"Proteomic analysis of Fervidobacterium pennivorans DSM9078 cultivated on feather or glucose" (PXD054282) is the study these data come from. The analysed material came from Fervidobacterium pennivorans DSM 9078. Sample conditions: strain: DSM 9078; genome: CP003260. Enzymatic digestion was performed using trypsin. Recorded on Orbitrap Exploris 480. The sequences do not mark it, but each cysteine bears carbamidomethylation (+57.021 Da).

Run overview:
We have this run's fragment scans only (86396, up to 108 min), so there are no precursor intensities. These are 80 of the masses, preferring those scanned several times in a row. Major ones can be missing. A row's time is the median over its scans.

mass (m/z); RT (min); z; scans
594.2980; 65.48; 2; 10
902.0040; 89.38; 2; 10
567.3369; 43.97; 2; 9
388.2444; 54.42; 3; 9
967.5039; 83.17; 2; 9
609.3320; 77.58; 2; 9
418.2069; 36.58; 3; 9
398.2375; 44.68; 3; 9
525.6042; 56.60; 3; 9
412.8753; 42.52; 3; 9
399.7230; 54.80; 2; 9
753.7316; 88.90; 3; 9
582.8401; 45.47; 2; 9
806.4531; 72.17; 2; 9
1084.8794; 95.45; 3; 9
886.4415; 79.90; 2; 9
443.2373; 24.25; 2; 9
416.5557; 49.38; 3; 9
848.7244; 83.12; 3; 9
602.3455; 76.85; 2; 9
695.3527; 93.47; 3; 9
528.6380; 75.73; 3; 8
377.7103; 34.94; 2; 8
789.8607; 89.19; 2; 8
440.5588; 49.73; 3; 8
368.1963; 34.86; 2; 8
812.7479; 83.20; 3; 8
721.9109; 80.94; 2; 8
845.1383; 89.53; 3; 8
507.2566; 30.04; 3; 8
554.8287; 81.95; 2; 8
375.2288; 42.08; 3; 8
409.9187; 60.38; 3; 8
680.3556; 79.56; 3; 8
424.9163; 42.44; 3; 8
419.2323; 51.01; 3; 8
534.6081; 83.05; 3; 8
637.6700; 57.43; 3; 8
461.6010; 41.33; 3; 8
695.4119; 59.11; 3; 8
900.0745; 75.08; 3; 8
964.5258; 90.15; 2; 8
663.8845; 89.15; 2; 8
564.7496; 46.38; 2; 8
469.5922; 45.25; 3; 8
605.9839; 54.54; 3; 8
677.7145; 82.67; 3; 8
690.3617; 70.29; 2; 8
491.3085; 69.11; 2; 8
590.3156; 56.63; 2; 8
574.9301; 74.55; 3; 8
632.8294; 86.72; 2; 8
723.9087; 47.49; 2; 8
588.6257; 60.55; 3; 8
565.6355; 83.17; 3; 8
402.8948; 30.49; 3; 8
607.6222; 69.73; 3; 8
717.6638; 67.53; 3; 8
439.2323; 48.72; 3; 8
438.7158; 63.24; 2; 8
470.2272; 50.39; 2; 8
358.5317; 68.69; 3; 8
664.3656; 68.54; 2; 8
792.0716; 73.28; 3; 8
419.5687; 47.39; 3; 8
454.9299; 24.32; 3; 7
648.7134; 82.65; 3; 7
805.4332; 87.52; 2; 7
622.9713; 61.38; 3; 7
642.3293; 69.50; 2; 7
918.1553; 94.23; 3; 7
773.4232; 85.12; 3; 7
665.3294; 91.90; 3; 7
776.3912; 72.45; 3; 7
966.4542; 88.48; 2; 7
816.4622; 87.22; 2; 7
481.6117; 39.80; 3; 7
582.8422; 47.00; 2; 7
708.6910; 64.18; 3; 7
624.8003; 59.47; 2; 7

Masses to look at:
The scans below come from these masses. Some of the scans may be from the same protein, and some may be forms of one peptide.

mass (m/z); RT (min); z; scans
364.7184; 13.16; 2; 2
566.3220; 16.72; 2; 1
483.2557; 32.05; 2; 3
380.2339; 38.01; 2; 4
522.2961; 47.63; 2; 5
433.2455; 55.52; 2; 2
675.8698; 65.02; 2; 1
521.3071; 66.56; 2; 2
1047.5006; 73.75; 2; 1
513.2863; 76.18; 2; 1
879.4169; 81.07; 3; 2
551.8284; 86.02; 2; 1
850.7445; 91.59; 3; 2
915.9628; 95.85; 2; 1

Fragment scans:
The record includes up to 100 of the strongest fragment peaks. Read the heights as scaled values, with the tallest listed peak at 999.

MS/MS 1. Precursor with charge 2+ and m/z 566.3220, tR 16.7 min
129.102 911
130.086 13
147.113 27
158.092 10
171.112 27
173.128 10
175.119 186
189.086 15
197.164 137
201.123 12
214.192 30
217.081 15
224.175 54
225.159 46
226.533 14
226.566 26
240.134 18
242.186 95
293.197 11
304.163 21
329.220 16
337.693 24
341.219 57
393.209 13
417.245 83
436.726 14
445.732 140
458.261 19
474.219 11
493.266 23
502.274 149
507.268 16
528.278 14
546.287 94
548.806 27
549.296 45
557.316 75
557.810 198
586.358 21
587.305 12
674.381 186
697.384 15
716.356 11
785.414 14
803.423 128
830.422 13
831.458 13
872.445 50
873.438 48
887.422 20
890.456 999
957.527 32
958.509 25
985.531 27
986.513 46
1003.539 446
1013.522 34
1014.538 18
Peak labels: 175.119 (y1), 304.163 (y2), 417.245 (y3), 217.081 (b2), 474.219 (b4), 957.527 (b8), 158.092 (y1-17), 697.384 (b6-18), 189.086 (a2), 557.316 (precursor-18(2+)), 557.810 (precursor-17(2+))
Candidate sequences:
1) SEKEKILER: 65%
2) IKSADDITLR: 5%
Another sequence also explains some of the peaks.
From: Uncharacterized protein (Ferpe_1313, H9UCZ7), if the peptide is right

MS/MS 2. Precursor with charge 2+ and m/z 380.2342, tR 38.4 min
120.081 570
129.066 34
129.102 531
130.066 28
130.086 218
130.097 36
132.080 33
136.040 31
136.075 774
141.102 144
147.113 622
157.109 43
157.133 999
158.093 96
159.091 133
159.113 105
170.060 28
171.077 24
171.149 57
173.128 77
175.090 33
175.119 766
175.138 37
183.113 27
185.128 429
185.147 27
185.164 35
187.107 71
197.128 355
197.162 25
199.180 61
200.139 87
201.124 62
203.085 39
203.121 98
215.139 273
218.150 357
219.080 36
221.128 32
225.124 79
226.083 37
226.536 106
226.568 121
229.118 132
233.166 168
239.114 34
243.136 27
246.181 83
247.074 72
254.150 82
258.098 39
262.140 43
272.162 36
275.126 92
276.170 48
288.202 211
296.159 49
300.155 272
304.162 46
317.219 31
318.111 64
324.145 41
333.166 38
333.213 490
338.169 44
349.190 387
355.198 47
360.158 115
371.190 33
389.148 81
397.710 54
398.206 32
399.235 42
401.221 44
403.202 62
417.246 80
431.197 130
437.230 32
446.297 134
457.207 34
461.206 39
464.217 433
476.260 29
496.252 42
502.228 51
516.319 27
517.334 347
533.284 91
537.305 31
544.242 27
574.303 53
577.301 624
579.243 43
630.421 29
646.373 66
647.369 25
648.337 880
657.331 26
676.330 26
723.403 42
Peak labels: 147.113 (y1), 246.181 (y2), 333.213 (y3), 446.297 (y4), 517.334 (y5), 630.421 (y6), 243.136 (b2), 129.102 (y1-18), 130.086 (y1-17), 225.124 (b2-18), 296.159 (b3-18), 215.139 (a2)
Candidate sequences:
1) ELAISVK: 90%
From: 2-polyprenylphenol hydroxylase-like oxidoreductase (Ferpe_0839, H9UBR2)

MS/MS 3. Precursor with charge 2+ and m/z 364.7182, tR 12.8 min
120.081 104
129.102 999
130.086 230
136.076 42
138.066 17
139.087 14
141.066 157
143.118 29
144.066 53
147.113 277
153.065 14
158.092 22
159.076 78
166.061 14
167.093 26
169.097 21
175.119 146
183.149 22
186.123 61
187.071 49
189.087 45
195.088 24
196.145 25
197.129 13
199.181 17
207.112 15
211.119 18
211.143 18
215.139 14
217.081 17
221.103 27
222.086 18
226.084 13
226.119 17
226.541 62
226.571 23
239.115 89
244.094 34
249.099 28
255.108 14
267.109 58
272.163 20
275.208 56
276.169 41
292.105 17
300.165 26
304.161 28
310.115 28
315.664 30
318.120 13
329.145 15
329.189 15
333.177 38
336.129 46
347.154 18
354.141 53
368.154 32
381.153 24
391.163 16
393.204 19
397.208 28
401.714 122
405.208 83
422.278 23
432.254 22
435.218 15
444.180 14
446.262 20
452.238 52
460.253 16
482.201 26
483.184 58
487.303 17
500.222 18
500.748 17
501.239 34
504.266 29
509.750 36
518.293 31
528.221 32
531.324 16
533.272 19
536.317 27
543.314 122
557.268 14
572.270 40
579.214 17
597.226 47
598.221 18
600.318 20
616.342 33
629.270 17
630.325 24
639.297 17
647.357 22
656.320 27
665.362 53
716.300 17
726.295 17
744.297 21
Peak labels: 147.113 (y1), 333.177 (y3), 446.262 (y4), 543.314 (y5), 272.163 (y5(2+)), 186.123 (b2), 129.102 (y1-18), 130.086 (y1-17), 169.097 (b2-17)
Candidate sequences:
1) GKPLGEK: 45%
From: Uncharacterized protein (Ferpe_1313, H9UCZ7), if the peptide is right

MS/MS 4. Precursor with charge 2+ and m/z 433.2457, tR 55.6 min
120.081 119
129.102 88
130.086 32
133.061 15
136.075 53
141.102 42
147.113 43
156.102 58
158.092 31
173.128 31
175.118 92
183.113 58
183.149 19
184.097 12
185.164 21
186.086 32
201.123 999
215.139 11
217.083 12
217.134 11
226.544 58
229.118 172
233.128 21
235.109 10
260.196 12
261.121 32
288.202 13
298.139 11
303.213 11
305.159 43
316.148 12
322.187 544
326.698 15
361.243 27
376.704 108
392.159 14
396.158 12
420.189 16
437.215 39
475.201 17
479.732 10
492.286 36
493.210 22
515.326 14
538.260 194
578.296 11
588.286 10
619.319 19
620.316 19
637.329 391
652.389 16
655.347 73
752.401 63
Peak labels: 147.113 (y1), 260.196 (y2), 361.243 (y3), 492.286 (y4), 655.347 (y5), 752.401 (y6), 376.704 (y6(2+)), 129.102 (y1-18), 130.086 (y1-17), 588.286 (b5-18), 183.149 (a2), 396.158 (YMT internal), 493.210 (PYMT internal), 136.075 (imm. Y)
Candidate sequences:
1) LPYMTLK: 99%
From: Uncharacterized protein (Ferpe_1313, H9UCZ7)

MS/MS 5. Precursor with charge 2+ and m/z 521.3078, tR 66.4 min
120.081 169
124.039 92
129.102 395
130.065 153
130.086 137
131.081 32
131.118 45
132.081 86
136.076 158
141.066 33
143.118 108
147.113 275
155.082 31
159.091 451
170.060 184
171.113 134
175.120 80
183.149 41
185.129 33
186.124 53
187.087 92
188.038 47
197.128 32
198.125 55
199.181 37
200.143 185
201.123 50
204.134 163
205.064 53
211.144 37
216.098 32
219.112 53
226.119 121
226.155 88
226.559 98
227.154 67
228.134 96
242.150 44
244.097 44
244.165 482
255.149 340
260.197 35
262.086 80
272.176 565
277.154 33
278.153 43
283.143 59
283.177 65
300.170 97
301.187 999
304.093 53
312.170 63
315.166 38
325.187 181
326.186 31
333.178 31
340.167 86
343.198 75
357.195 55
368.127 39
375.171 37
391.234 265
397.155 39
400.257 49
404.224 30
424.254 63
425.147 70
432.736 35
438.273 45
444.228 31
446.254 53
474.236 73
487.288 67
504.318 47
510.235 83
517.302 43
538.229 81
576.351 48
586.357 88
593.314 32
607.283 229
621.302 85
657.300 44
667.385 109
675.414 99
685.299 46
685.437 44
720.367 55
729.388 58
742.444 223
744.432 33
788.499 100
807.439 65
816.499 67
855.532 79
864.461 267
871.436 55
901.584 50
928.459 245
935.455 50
Peak labels: 147.113 (y1), 204.134 (y2), 301.187 (y3), 400.257 (y4), 487.288 (y5), 586.357 (y6), 742.444 (y8), 855.532 (y9), 300.170 (b2), 357.195 (b3), 129.102 (y1-18), 130.086 (y1-17), 186.124 (y2-18), 283.177 (y3-18), 272.176 (a2), 343.198 (GVVS internal), 159.091 (imm. W)
Candidate sequences:
1) WLGVVSVPGK: 99%
From: Uncharacterized protein (Ferpe_1313, H9UCZ7)
Likely also present: IQGMDIIIVTTAKR [z=3] - 175.120 (y1), 242.150 (b2), 576.351 (y5), 675.414 (y6), 788.499 (y7), 901.584 (y8)

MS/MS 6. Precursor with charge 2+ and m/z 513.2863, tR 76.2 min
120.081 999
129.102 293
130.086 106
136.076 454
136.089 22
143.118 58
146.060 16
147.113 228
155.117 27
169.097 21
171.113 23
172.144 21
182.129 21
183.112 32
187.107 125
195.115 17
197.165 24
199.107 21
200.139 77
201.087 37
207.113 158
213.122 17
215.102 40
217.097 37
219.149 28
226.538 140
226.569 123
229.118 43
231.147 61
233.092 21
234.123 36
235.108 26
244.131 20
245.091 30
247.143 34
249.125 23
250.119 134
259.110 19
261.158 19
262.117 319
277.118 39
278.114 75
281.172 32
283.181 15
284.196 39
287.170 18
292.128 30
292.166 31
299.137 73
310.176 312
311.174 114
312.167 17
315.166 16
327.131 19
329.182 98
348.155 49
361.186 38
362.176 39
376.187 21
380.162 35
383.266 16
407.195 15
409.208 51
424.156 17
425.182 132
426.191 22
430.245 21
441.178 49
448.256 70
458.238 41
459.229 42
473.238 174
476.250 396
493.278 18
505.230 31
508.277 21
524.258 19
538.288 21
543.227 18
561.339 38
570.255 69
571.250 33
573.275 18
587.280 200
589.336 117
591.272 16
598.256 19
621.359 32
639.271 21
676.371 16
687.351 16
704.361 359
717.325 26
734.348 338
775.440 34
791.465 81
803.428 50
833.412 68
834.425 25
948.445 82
Peak labels: 147.113 (y1), 409.208 (y3), 508.277 (y4), 621.359 (y5), 791.465 (y7), 235.108 (b2), 292.128 (b3), 129.102 (y1-18), 130.086 (y1-17), 244.131 (y2-18), 217.097 (b2-18), 207.113 (a2), 284.196 (GLL internal), 383.266 (GLLV internal), 120.081 (imm. F), 136.076 (imm. Y)
Candidate sequences:
1) AYGLLVFDK: 80%
From: Uncharacterized protein (Ferpe_1313, H9UCZ7), if the peptide is right
Likely also present: KAEFIDVFNYYK [z=3] - 200.139 (b2), 310.176 (y2), 329.182 (b3), 473.238 (y3), 476.250 (b4), 587.280 (y4), 589.336 (b5), 704.361 (b6), 734.348 (y5), 803.428 (b7), 948.445 (y7)

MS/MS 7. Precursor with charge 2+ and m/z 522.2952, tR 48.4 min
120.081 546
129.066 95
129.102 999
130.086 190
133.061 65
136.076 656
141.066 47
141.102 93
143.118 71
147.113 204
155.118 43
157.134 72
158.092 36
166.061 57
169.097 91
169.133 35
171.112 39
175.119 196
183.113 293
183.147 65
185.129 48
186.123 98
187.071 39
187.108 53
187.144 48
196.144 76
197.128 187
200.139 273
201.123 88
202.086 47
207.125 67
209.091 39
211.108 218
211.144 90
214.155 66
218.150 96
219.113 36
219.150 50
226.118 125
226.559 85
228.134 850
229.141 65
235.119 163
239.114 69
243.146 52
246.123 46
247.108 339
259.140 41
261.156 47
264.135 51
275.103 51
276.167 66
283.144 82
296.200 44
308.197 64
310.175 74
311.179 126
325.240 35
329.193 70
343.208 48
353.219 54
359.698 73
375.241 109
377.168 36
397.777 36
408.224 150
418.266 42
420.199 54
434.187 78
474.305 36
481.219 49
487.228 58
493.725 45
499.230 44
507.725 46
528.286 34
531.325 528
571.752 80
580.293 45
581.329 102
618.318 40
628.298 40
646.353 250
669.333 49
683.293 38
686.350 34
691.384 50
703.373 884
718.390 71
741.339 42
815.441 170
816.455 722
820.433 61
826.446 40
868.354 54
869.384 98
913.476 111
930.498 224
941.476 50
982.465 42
Peak labels: 175.119 (y1), 276.167 (y2), 474.305 (y4), 531.325 (y5), 646.353 (y6), 703.373 (y7), 816.455 (y8), 930.498 (y9), 228.134 (b2), 158.092 (y1-17), 259.140 (y2-17), 686.350 (y7-17), 913.476 (y9-17), 211.108 (b2-17), 200.139 (a2)
Candidate sequences:
1) LNLGDGVVTR: 99%
From: Uncharacterized protein (Ferpe_1313, H9UCZ7)

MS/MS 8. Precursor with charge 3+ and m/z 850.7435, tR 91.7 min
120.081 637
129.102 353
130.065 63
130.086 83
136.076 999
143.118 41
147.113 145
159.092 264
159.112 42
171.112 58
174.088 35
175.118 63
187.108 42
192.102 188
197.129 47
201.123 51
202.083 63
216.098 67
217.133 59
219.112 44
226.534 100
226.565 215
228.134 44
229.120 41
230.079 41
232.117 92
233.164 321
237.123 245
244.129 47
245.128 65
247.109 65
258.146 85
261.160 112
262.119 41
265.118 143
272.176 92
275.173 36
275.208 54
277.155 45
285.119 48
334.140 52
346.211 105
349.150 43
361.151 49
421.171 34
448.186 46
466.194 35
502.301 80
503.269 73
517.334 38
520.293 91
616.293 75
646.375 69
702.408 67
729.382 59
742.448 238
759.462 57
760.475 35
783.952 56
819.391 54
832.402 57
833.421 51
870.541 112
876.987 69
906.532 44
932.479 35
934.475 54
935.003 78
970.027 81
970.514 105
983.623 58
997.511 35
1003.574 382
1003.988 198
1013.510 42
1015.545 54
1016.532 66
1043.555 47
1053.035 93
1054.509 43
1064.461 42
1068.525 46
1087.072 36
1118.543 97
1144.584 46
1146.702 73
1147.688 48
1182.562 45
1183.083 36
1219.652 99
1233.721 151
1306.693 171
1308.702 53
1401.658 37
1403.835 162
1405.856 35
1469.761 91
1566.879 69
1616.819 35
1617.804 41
Peak labels: 147.113 (y1), 275.208 (y2), 517.334 (y4), 646.375 (y5), 759.462 (y6), 906.532 (y7), 1003.574 (y8), 502.301 (y8(2+)), 1219.652 (y10), 1306.693 (y11), 1469.761 (y12), 1616.819 (y13), 261.160 (b2), 819.391 (b7), 129.102 (y1-18), 130.086 (y1-17), 742.448 (y6-17), 1064.461 (b9-17), 233.164 (a2), 202.083 (ND-28 internal), 217.133 (PF-28 internal), 230.079 (ND internal), 245.128 (PF internal), 262.119 (FN internal), 616.293 (PFIEE internal), 729.382 (PFIEEI internal), 120.081 (imm. F), 136.076 (imm. Y), 159.092 (imm. W)
Candidate sequences:
1) IFNGSWNDFYSSEPFIEEIKK: 99%
From: Uncharacterized protein (Ferpe_1313, H9UCZ7)

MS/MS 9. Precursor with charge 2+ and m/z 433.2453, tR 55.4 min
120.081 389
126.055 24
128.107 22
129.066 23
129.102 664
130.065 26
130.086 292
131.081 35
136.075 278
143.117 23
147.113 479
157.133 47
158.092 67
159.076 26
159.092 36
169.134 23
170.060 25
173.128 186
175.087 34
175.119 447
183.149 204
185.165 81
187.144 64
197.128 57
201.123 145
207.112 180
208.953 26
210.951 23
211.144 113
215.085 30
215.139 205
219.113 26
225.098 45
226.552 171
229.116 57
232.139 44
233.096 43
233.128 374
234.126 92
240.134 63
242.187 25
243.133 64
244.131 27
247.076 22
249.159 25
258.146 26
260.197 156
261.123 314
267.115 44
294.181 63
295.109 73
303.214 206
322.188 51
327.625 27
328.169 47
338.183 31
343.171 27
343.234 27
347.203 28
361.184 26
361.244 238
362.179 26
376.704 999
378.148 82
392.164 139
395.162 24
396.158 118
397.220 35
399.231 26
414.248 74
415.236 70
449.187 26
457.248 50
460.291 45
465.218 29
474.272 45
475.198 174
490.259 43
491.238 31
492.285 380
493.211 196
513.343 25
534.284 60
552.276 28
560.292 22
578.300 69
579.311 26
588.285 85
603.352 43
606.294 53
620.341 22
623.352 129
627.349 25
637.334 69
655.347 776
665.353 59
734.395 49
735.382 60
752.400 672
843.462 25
The same precursor as scan 4 and at about the same time. Recurring here: scan 4's y1, y2, y3, y4, y5, y6 and y6(2+).
Peak labels: 147.113 (y1), 260.197 (y2), 361.244 (y3), 492.285 (y4), 655.347 (y5), 752.400 (y6), 376.704 (y6(2+)), 211.144 (b2), 606.294 (b5), 129.102 (y1-18), 130.086 (y1-17), 242.187 (y2-18), 343.234 (y3-18), 474.272 (y4-18), 637.334 (y5-18), 734.395 (y6-18), 588.285 (b5-18), 183.149 (a2), 578.300 (a5), 187.144 (TL-28 internal), 197.128 (TL-18 internal), 215.085 (MT-18 internal), 215.139 (TL internal), 233.096 (MT internal), 233.128 (PY-28 internal), 261.123 (PY internal), 267.115 (YM-28 internal), 295.109 (YM internal), 378.148 (YMT-18 internal), 392.164 (PYM internal), 396.158 (YMT internal), 493.211 (PYMT internal), 136.075 (imm. Y)
Candidate sequences:
1) LPYMTLK: 99%
From: Uncharacterized protein (Ferpe_1313, H9UCZ7)

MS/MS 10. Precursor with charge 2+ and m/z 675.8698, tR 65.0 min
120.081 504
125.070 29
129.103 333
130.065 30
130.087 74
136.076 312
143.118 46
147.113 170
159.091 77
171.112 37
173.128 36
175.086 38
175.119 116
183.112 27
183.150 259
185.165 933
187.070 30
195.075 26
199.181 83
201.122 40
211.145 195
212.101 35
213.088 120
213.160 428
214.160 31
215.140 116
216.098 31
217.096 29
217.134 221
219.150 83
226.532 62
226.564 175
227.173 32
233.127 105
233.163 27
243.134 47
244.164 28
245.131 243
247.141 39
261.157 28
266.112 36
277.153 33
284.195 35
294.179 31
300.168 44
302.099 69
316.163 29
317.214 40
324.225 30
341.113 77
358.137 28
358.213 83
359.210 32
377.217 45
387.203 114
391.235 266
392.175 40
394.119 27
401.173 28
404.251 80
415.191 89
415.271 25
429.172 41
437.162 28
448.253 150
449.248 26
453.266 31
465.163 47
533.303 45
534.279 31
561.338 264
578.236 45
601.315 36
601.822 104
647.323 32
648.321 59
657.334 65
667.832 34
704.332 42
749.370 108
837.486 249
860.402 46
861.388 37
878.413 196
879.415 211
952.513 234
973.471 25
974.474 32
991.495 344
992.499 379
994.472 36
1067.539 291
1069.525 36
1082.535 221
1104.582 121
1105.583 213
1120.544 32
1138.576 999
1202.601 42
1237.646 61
Peak labels: 175.119 (y1), 377.217 (y3), 448.253 (y4), 561.338 (y5), 837.486 (y7), 952.513 (y8), 1067.539 (y9), 534.279 (y9(2+)), 1138.576 (y10), 1237.646 (y11), 213.160 (b2), 284.195 (b3), 185.165 (a2), 302.099 (ADD internal), 465.163 (ADDY internal), 136.076 (imm. Y)
Candidate sequences:
1) LVADDYIIATTR: 50%
2) IVADDYIIATTR: 50%
The I/L forms fit the peaks equally well.
From: Uncharacterized protein (Ferpe_1313, H9UCZ7)

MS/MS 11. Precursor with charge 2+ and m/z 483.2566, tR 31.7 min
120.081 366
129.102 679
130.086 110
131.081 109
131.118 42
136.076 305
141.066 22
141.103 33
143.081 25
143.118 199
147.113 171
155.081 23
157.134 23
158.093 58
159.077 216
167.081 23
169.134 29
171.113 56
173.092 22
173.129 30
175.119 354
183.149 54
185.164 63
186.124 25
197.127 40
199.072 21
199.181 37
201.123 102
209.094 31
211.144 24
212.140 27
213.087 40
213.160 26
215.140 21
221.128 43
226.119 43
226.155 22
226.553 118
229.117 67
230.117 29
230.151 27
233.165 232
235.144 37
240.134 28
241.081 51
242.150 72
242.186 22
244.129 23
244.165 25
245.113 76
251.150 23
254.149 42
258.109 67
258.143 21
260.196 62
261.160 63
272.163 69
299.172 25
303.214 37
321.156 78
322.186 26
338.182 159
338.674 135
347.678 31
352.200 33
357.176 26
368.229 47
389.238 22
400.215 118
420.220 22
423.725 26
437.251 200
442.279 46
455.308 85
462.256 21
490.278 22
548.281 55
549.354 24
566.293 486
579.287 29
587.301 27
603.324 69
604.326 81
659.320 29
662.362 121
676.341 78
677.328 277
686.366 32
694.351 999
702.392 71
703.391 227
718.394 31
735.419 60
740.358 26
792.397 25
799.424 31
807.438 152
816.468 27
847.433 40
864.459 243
Peak labels: 175.119 (y1), 338.182 (y2), 437.251 (y3), 566.293 (y4), 694.351 (y5), 347.678 (y5(2+)), 807.438 (y6), 864.459 (y7), 159.077 (b2), 272.163 (b3), 400.215 (b4), 158.093 (y1-17), 321.156 (y2-17), 420.220 (y3-17), 548.281 (y4-18), 676.341 (y5-18), 677.328 (y5-17), 338.674 (y5-18(2+)), 847.433 (y7-17), 423.725 (y7-18(2+)), 141.066 (b2-18), 254.149 (b3-18), 131.081 (a2), 244.165 (a3), 143.118 (GI-28 internal), 171.113 (GI internal), 201.123 (EV-28 internal), 229.117 (EV internal), 242.150 (IQ internal), 258.109 (QE internal), 299.172 (GIQ internal), 357.176 (QEV internal), 136.076 (imm. Y)
Candidate sequences:
1) TGIQEVYR: 99%
From: Uncharacterized protein (Ferpe_1313, H9UCZ7)

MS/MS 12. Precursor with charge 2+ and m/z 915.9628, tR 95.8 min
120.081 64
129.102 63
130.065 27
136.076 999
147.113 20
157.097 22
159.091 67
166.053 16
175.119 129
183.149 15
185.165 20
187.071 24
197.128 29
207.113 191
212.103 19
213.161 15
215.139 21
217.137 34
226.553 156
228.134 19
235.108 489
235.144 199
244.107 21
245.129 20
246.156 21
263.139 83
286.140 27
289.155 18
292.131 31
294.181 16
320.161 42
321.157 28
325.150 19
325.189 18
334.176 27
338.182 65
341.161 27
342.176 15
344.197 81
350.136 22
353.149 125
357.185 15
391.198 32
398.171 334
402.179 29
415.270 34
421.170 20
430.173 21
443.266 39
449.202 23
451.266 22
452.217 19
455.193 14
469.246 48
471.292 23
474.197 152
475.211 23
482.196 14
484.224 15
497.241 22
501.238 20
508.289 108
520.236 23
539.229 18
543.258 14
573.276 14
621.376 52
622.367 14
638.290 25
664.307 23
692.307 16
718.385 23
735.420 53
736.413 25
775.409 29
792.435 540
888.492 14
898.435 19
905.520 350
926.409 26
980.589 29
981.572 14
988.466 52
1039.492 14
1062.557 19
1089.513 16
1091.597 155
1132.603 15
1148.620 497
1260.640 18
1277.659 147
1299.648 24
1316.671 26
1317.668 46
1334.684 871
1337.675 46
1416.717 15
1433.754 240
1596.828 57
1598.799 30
Peak labels: 175.119 (y1), 338.182 (y2), 451.266 (y3), 508.289 (y4), 621.376 (y5), 735.420 (y6), 792.435 (y7), 905.520 (y8), 1091.597 (y9), 1148.620 (y10), 1277.659 (y11), 1334.684 (y12), 1433.754 (y13), 1596.828 (y14), 235.108 (b2), 398.171 (b3), 497.241 (b4), 926.409 (b8), 1039.492 (b9), 321.157 (y2-17), 718.385 (y6-17), 775.409 (y7-17), 888.492 (y8-17), 1260.640 (y11-17), 1316.671 (y12-18), 1317.668 (y12-17), 1416.717 (y13-17), 207.113 (a2), 469.246 (a4), 129.102 (VG-28 internal), 157.097 (VG internal), 187.071 (GE internal), 228.134 (NL internal), 235.144 (YV-28 internal), 244.107 (GW internal), 263.139 (YV internal), 286.140 (VGE internal), 320.161 (YVG internal), 334.176 (AYV internal), 342.176 (GNLG internal), 391.198 (AYVG internal), 430.173 (GEGW internal), 449.202 (YVGE internal), 136.076 (imm. Y), 159.091 (imm. W)
Candidate sequences:
1) YAYVGEGWIGNLGLYR: 99%
From: Uncharacterized protein (Ferpe_1313, H9UCZ7)

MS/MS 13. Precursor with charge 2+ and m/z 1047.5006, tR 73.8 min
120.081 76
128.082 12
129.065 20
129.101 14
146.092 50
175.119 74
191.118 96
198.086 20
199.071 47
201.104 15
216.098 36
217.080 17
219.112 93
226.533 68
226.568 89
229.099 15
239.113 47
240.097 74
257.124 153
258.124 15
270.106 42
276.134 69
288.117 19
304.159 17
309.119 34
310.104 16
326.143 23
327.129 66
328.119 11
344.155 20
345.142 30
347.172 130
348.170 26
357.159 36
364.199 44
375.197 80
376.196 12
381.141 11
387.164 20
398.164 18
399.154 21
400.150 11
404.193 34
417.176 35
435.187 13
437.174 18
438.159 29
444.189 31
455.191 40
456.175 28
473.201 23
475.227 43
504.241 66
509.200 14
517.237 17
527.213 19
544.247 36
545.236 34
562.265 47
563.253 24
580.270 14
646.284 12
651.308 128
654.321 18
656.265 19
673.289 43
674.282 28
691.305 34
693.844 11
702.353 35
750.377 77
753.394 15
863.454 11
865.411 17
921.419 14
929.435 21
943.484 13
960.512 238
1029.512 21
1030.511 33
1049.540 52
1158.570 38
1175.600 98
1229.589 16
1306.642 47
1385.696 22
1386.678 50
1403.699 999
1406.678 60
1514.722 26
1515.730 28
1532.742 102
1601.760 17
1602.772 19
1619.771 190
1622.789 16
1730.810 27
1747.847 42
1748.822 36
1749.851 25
Peak labels: 175.119 (y1), 304.159 (y2), 375.197 (y3), 504.241 (y4), 651.308 (y5), 750.377 (y6), 863.454 (y7), 960.512 (y8), 1175.600 (y10), 1306.642 (y11), 1403.699 (y12), 702.353 (y12(2+)), 1532.742 (y13), 1619.771 (y14), 1747.847 (y15), 219.112 (b2), 347.172 (b3), 475.227 (b4), 562.265 (b5), 691.305 (b6), 943.484 (y8-17), 1030.511 (y9-17), 1158.570 (y10-17), 1385.696 (y12-18), 1386.678 (y12-17), 693.844 (y12-17(2+)), 1514.722 (y13-18), 1601.760 (y14-18), 1730.810 (y15-17), 865.411 (y15-18(2+)), 929.435 (y16-18(2+)), 201.104 (b2-18), 544.247 (b5-18), 545.236 (b5-17), 673.289 (b6-18), 674.282 (b6-17), 191.118 (a2), 198.086 (QS-18 internal), 199.071 (SE-18 internal), 216.098 (QS internal), 217.080 (SE internal), 229.099 (PM internal), 257.124 (QQ internal), 276.134 (FQ internal), 326.143 (QQS-18 internal), 327.129 (QSE-18 internal), 344.155 (QQS internal), 345.142 (QSE internal), 357.159 (PMQ internal), 404.193 (FQQ internal), 444.189 (PMQS internal), 473.201 (QQSE internal), 120.081 (imm. F), 1515.730 (y13-18 M+1), 1602.772 (y14-18 M+1)
Candidate sequences:
1) AFQQSEPMQSPIVFEAER: 99%
From: Uncharacterized protein (Ferpe_1313, H9UCZ7)

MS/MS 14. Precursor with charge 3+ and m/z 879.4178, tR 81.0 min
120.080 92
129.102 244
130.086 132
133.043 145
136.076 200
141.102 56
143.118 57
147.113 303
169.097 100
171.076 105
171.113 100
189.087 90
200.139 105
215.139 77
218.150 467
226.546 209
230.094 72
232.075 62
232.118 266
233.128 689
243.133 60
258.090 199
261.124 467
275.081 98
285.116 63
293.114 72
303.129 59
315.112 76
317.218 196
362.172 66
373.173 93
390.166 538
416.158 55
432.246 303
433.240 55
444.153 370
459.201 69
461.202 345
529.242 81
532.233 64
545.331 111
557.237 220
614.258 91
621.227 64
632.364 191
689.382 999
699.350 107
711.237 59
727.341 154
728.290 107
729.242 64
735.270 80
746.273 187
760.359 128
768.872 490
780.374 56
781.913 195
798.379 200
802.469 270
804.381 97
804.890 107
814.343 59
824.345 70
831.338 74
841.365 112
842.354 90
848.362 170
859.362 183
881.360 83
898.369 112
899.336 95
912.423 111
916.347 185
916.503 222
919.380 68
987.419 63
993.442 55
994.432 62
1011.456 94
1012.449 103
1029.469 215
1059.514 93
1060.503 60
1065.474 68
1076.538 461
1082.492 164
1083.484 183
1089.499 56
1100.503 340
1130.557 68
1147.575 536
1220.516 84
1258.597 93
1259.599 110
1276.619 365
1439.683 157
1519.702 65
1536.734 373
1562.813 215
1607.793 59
Peak labels: nothing assigned
Candidate sequences: unassigned

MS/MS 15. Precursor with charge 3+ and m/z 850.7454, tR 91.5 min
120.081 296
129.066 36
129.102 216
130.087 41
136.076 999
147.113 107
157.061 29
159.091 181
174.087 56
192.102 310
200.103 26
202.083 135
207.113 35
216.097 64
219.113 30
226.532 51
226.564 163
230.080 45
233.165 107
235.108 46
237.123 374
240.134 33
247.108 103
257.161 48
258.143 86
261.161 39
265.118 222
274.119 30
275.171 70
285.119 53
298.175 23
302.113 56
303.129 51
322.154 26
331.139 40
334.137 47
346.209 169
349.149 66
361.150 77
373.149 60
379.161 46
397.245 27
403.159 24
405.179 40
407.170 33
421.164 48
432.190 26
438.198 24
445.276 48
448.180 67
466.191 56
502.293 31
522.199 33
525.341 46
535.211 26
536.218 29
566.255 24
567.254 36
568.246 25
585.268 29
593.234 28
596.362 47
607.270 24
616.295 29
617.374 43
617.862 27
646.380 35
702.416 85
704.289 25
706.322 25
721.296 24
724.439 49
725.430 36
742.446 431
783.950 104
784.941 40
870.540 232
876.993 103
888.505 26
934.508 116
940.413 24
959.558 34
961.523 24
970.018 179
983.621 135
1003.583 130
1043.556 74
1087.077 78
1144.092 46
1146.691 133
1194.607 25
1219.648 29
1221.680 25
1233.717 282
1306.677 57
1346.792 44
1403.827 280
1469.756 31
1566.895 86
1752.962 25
Same precursor as scan 8 and at about the same time. Recurring here: scan 8's b2, y1, y5, y8, y8(2+), y10, y11 and y12.
Peak labels: 147.113 (y1), 646.380 (y5), 1003.583 (y8), 502.293 (y8(2+)), 1219.648 (y10), 1306.677 (y11), 1469.756 (y12), 261.161 (b2), 129.102 (y1-18), 130.087 (y1-17), 742.446 (y6-17), 888.505 (y7-18), 233.165 (a2), 331.139 (GSW internal), 616.295 (PFIEE internal), 120.081 (imm. F), 136.076 (imm. Y), 159.091 (imm. W)
Candidate sequences:
1) IFNGSWNDFYSSEPFIEEIKK: 90%
From: Uncharacterized protein (Ferpe_1313, H9UCZ7)

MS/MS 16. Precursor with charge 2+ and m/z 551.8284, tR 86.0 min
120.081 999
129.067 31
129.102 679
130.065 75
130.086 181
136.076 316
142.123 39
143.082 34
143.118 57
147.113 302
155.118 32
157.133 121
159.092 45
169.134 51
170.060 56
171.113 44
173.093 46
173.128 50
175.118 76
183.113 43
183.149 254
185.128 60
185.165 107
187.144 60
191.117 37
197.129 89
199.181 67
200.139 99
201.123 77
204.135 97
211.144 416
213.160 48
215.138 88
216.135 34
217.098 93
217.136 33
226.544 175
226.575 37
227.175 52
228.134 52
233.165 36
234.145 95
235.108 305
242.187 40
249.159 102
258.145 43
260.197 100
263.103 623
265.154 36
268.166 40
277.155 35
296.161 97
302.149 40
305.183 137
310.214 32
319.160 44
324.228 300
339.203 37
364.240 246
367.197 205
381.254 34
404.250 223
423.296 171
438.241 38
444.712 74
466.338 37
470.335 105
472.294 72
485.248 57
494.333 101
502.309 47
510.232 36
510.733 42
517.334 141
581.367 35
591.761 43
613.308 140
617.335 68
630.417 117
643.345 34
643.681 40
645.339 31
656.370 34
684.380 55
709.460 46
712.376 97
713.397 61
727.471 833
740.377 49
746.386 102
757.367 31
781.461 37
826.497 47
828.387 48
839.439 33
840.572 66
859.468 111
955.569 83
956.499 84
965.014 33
Peak labels: 147.113 (y1), 234.145 (y2), 305.183 (y3), 404.250 (y4), 517.334 (y5), 630.417 (y6), 727.471 (y7), 364.240 (y7(2+)), 263.103 (b2), 129.102 (y1-18), 130.086 (y1-17), 216.135 (y2-18), 709.460 (y7-18), 235.108 (a2), 258.145 (VAS internal), 324.228 (IPL internal), 423.296 (PLIV internal), 494.333 (PLIVA internal), 581.367 (PLIVAS internal), 120.081 (imm. F)
Candidate sequences:
1) FDIPLIVASK: 99%
From: 2-polyprenylphenol hydroxylase-like oxidoreductase (Ferpe_0839, H9UBR2)

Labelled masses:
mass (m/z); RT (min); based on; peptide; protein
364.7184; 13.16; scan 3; GKPLGEK (only a guess); Uncharacterized protein (H9UCZ7), if the peptide is right
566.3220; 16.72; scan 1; SEKEKILER (uncertain); Uncharacterized protein (H9UCZ7), if the peptide is right
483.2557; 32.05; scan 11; TGIQEVYR; Uncharacterized protein (H9UCZ7)
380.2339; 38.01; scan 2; ELAISVK; 2-polyprenylphenol hydroxylase-like oxidoreductase (H9UBR2)
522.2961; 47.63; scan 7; LNLGDGVVTR; Uncharacterized protein (H9UCZ7)
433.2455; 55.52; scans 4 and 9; LPYMTLK; Uncharacterized protein (H9UCZ7)
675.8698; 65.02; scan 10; LVADDYIIATTR (I or L uncertain); Uncharacterized protein (H9UCZ7)
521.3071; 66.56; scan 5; WLGVVSVPGK; Uncharacterized protein (H9UCZ7)
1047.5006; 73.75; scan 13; AFQQSEPMQSPIVFEAER; Uncharacterized protein (H9UCZ7)
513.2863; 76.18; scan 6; AYGLLVFDK (uncertain); Uncharacterized protein (H9UCZ7), if the peptide is right
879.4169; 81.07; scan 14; unassigned; -
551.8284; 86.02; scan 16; FDIPLIVASK; 2-polyprenylphenol hydroxylase-like oxidoreductase (H9UBR2)
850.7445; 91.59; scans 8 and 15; IFNGSWNDFYSSEPFIEEIKK; Uncharacterized protein (H9UCZ7)
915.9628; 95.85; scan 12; YAYVGEGWIGNLGLYR; Uncharacterized protein (H9UCZ7)

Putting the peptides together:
- Scans 2 and 16: 2 peptides of 2-polyprenylphenol hydroxylase-like oxidoreductase (Ferpe_0839, H9UBR2). These scans cover residues 71-77 and 129-138 of its 245 residues.
- Scans 4, 5, 7, 8, 9, 10, 11, 12, 13 and 15: 8 peptides of Uncharacterized protein (Ferpe_1313, H9UCZ7). These scans cover residues 215-224, 228-235, 298-315, 466-475, 480-507, 716-727 and 740-755 of its 813 residues. Scans 1, 3 and 6 may belong here too.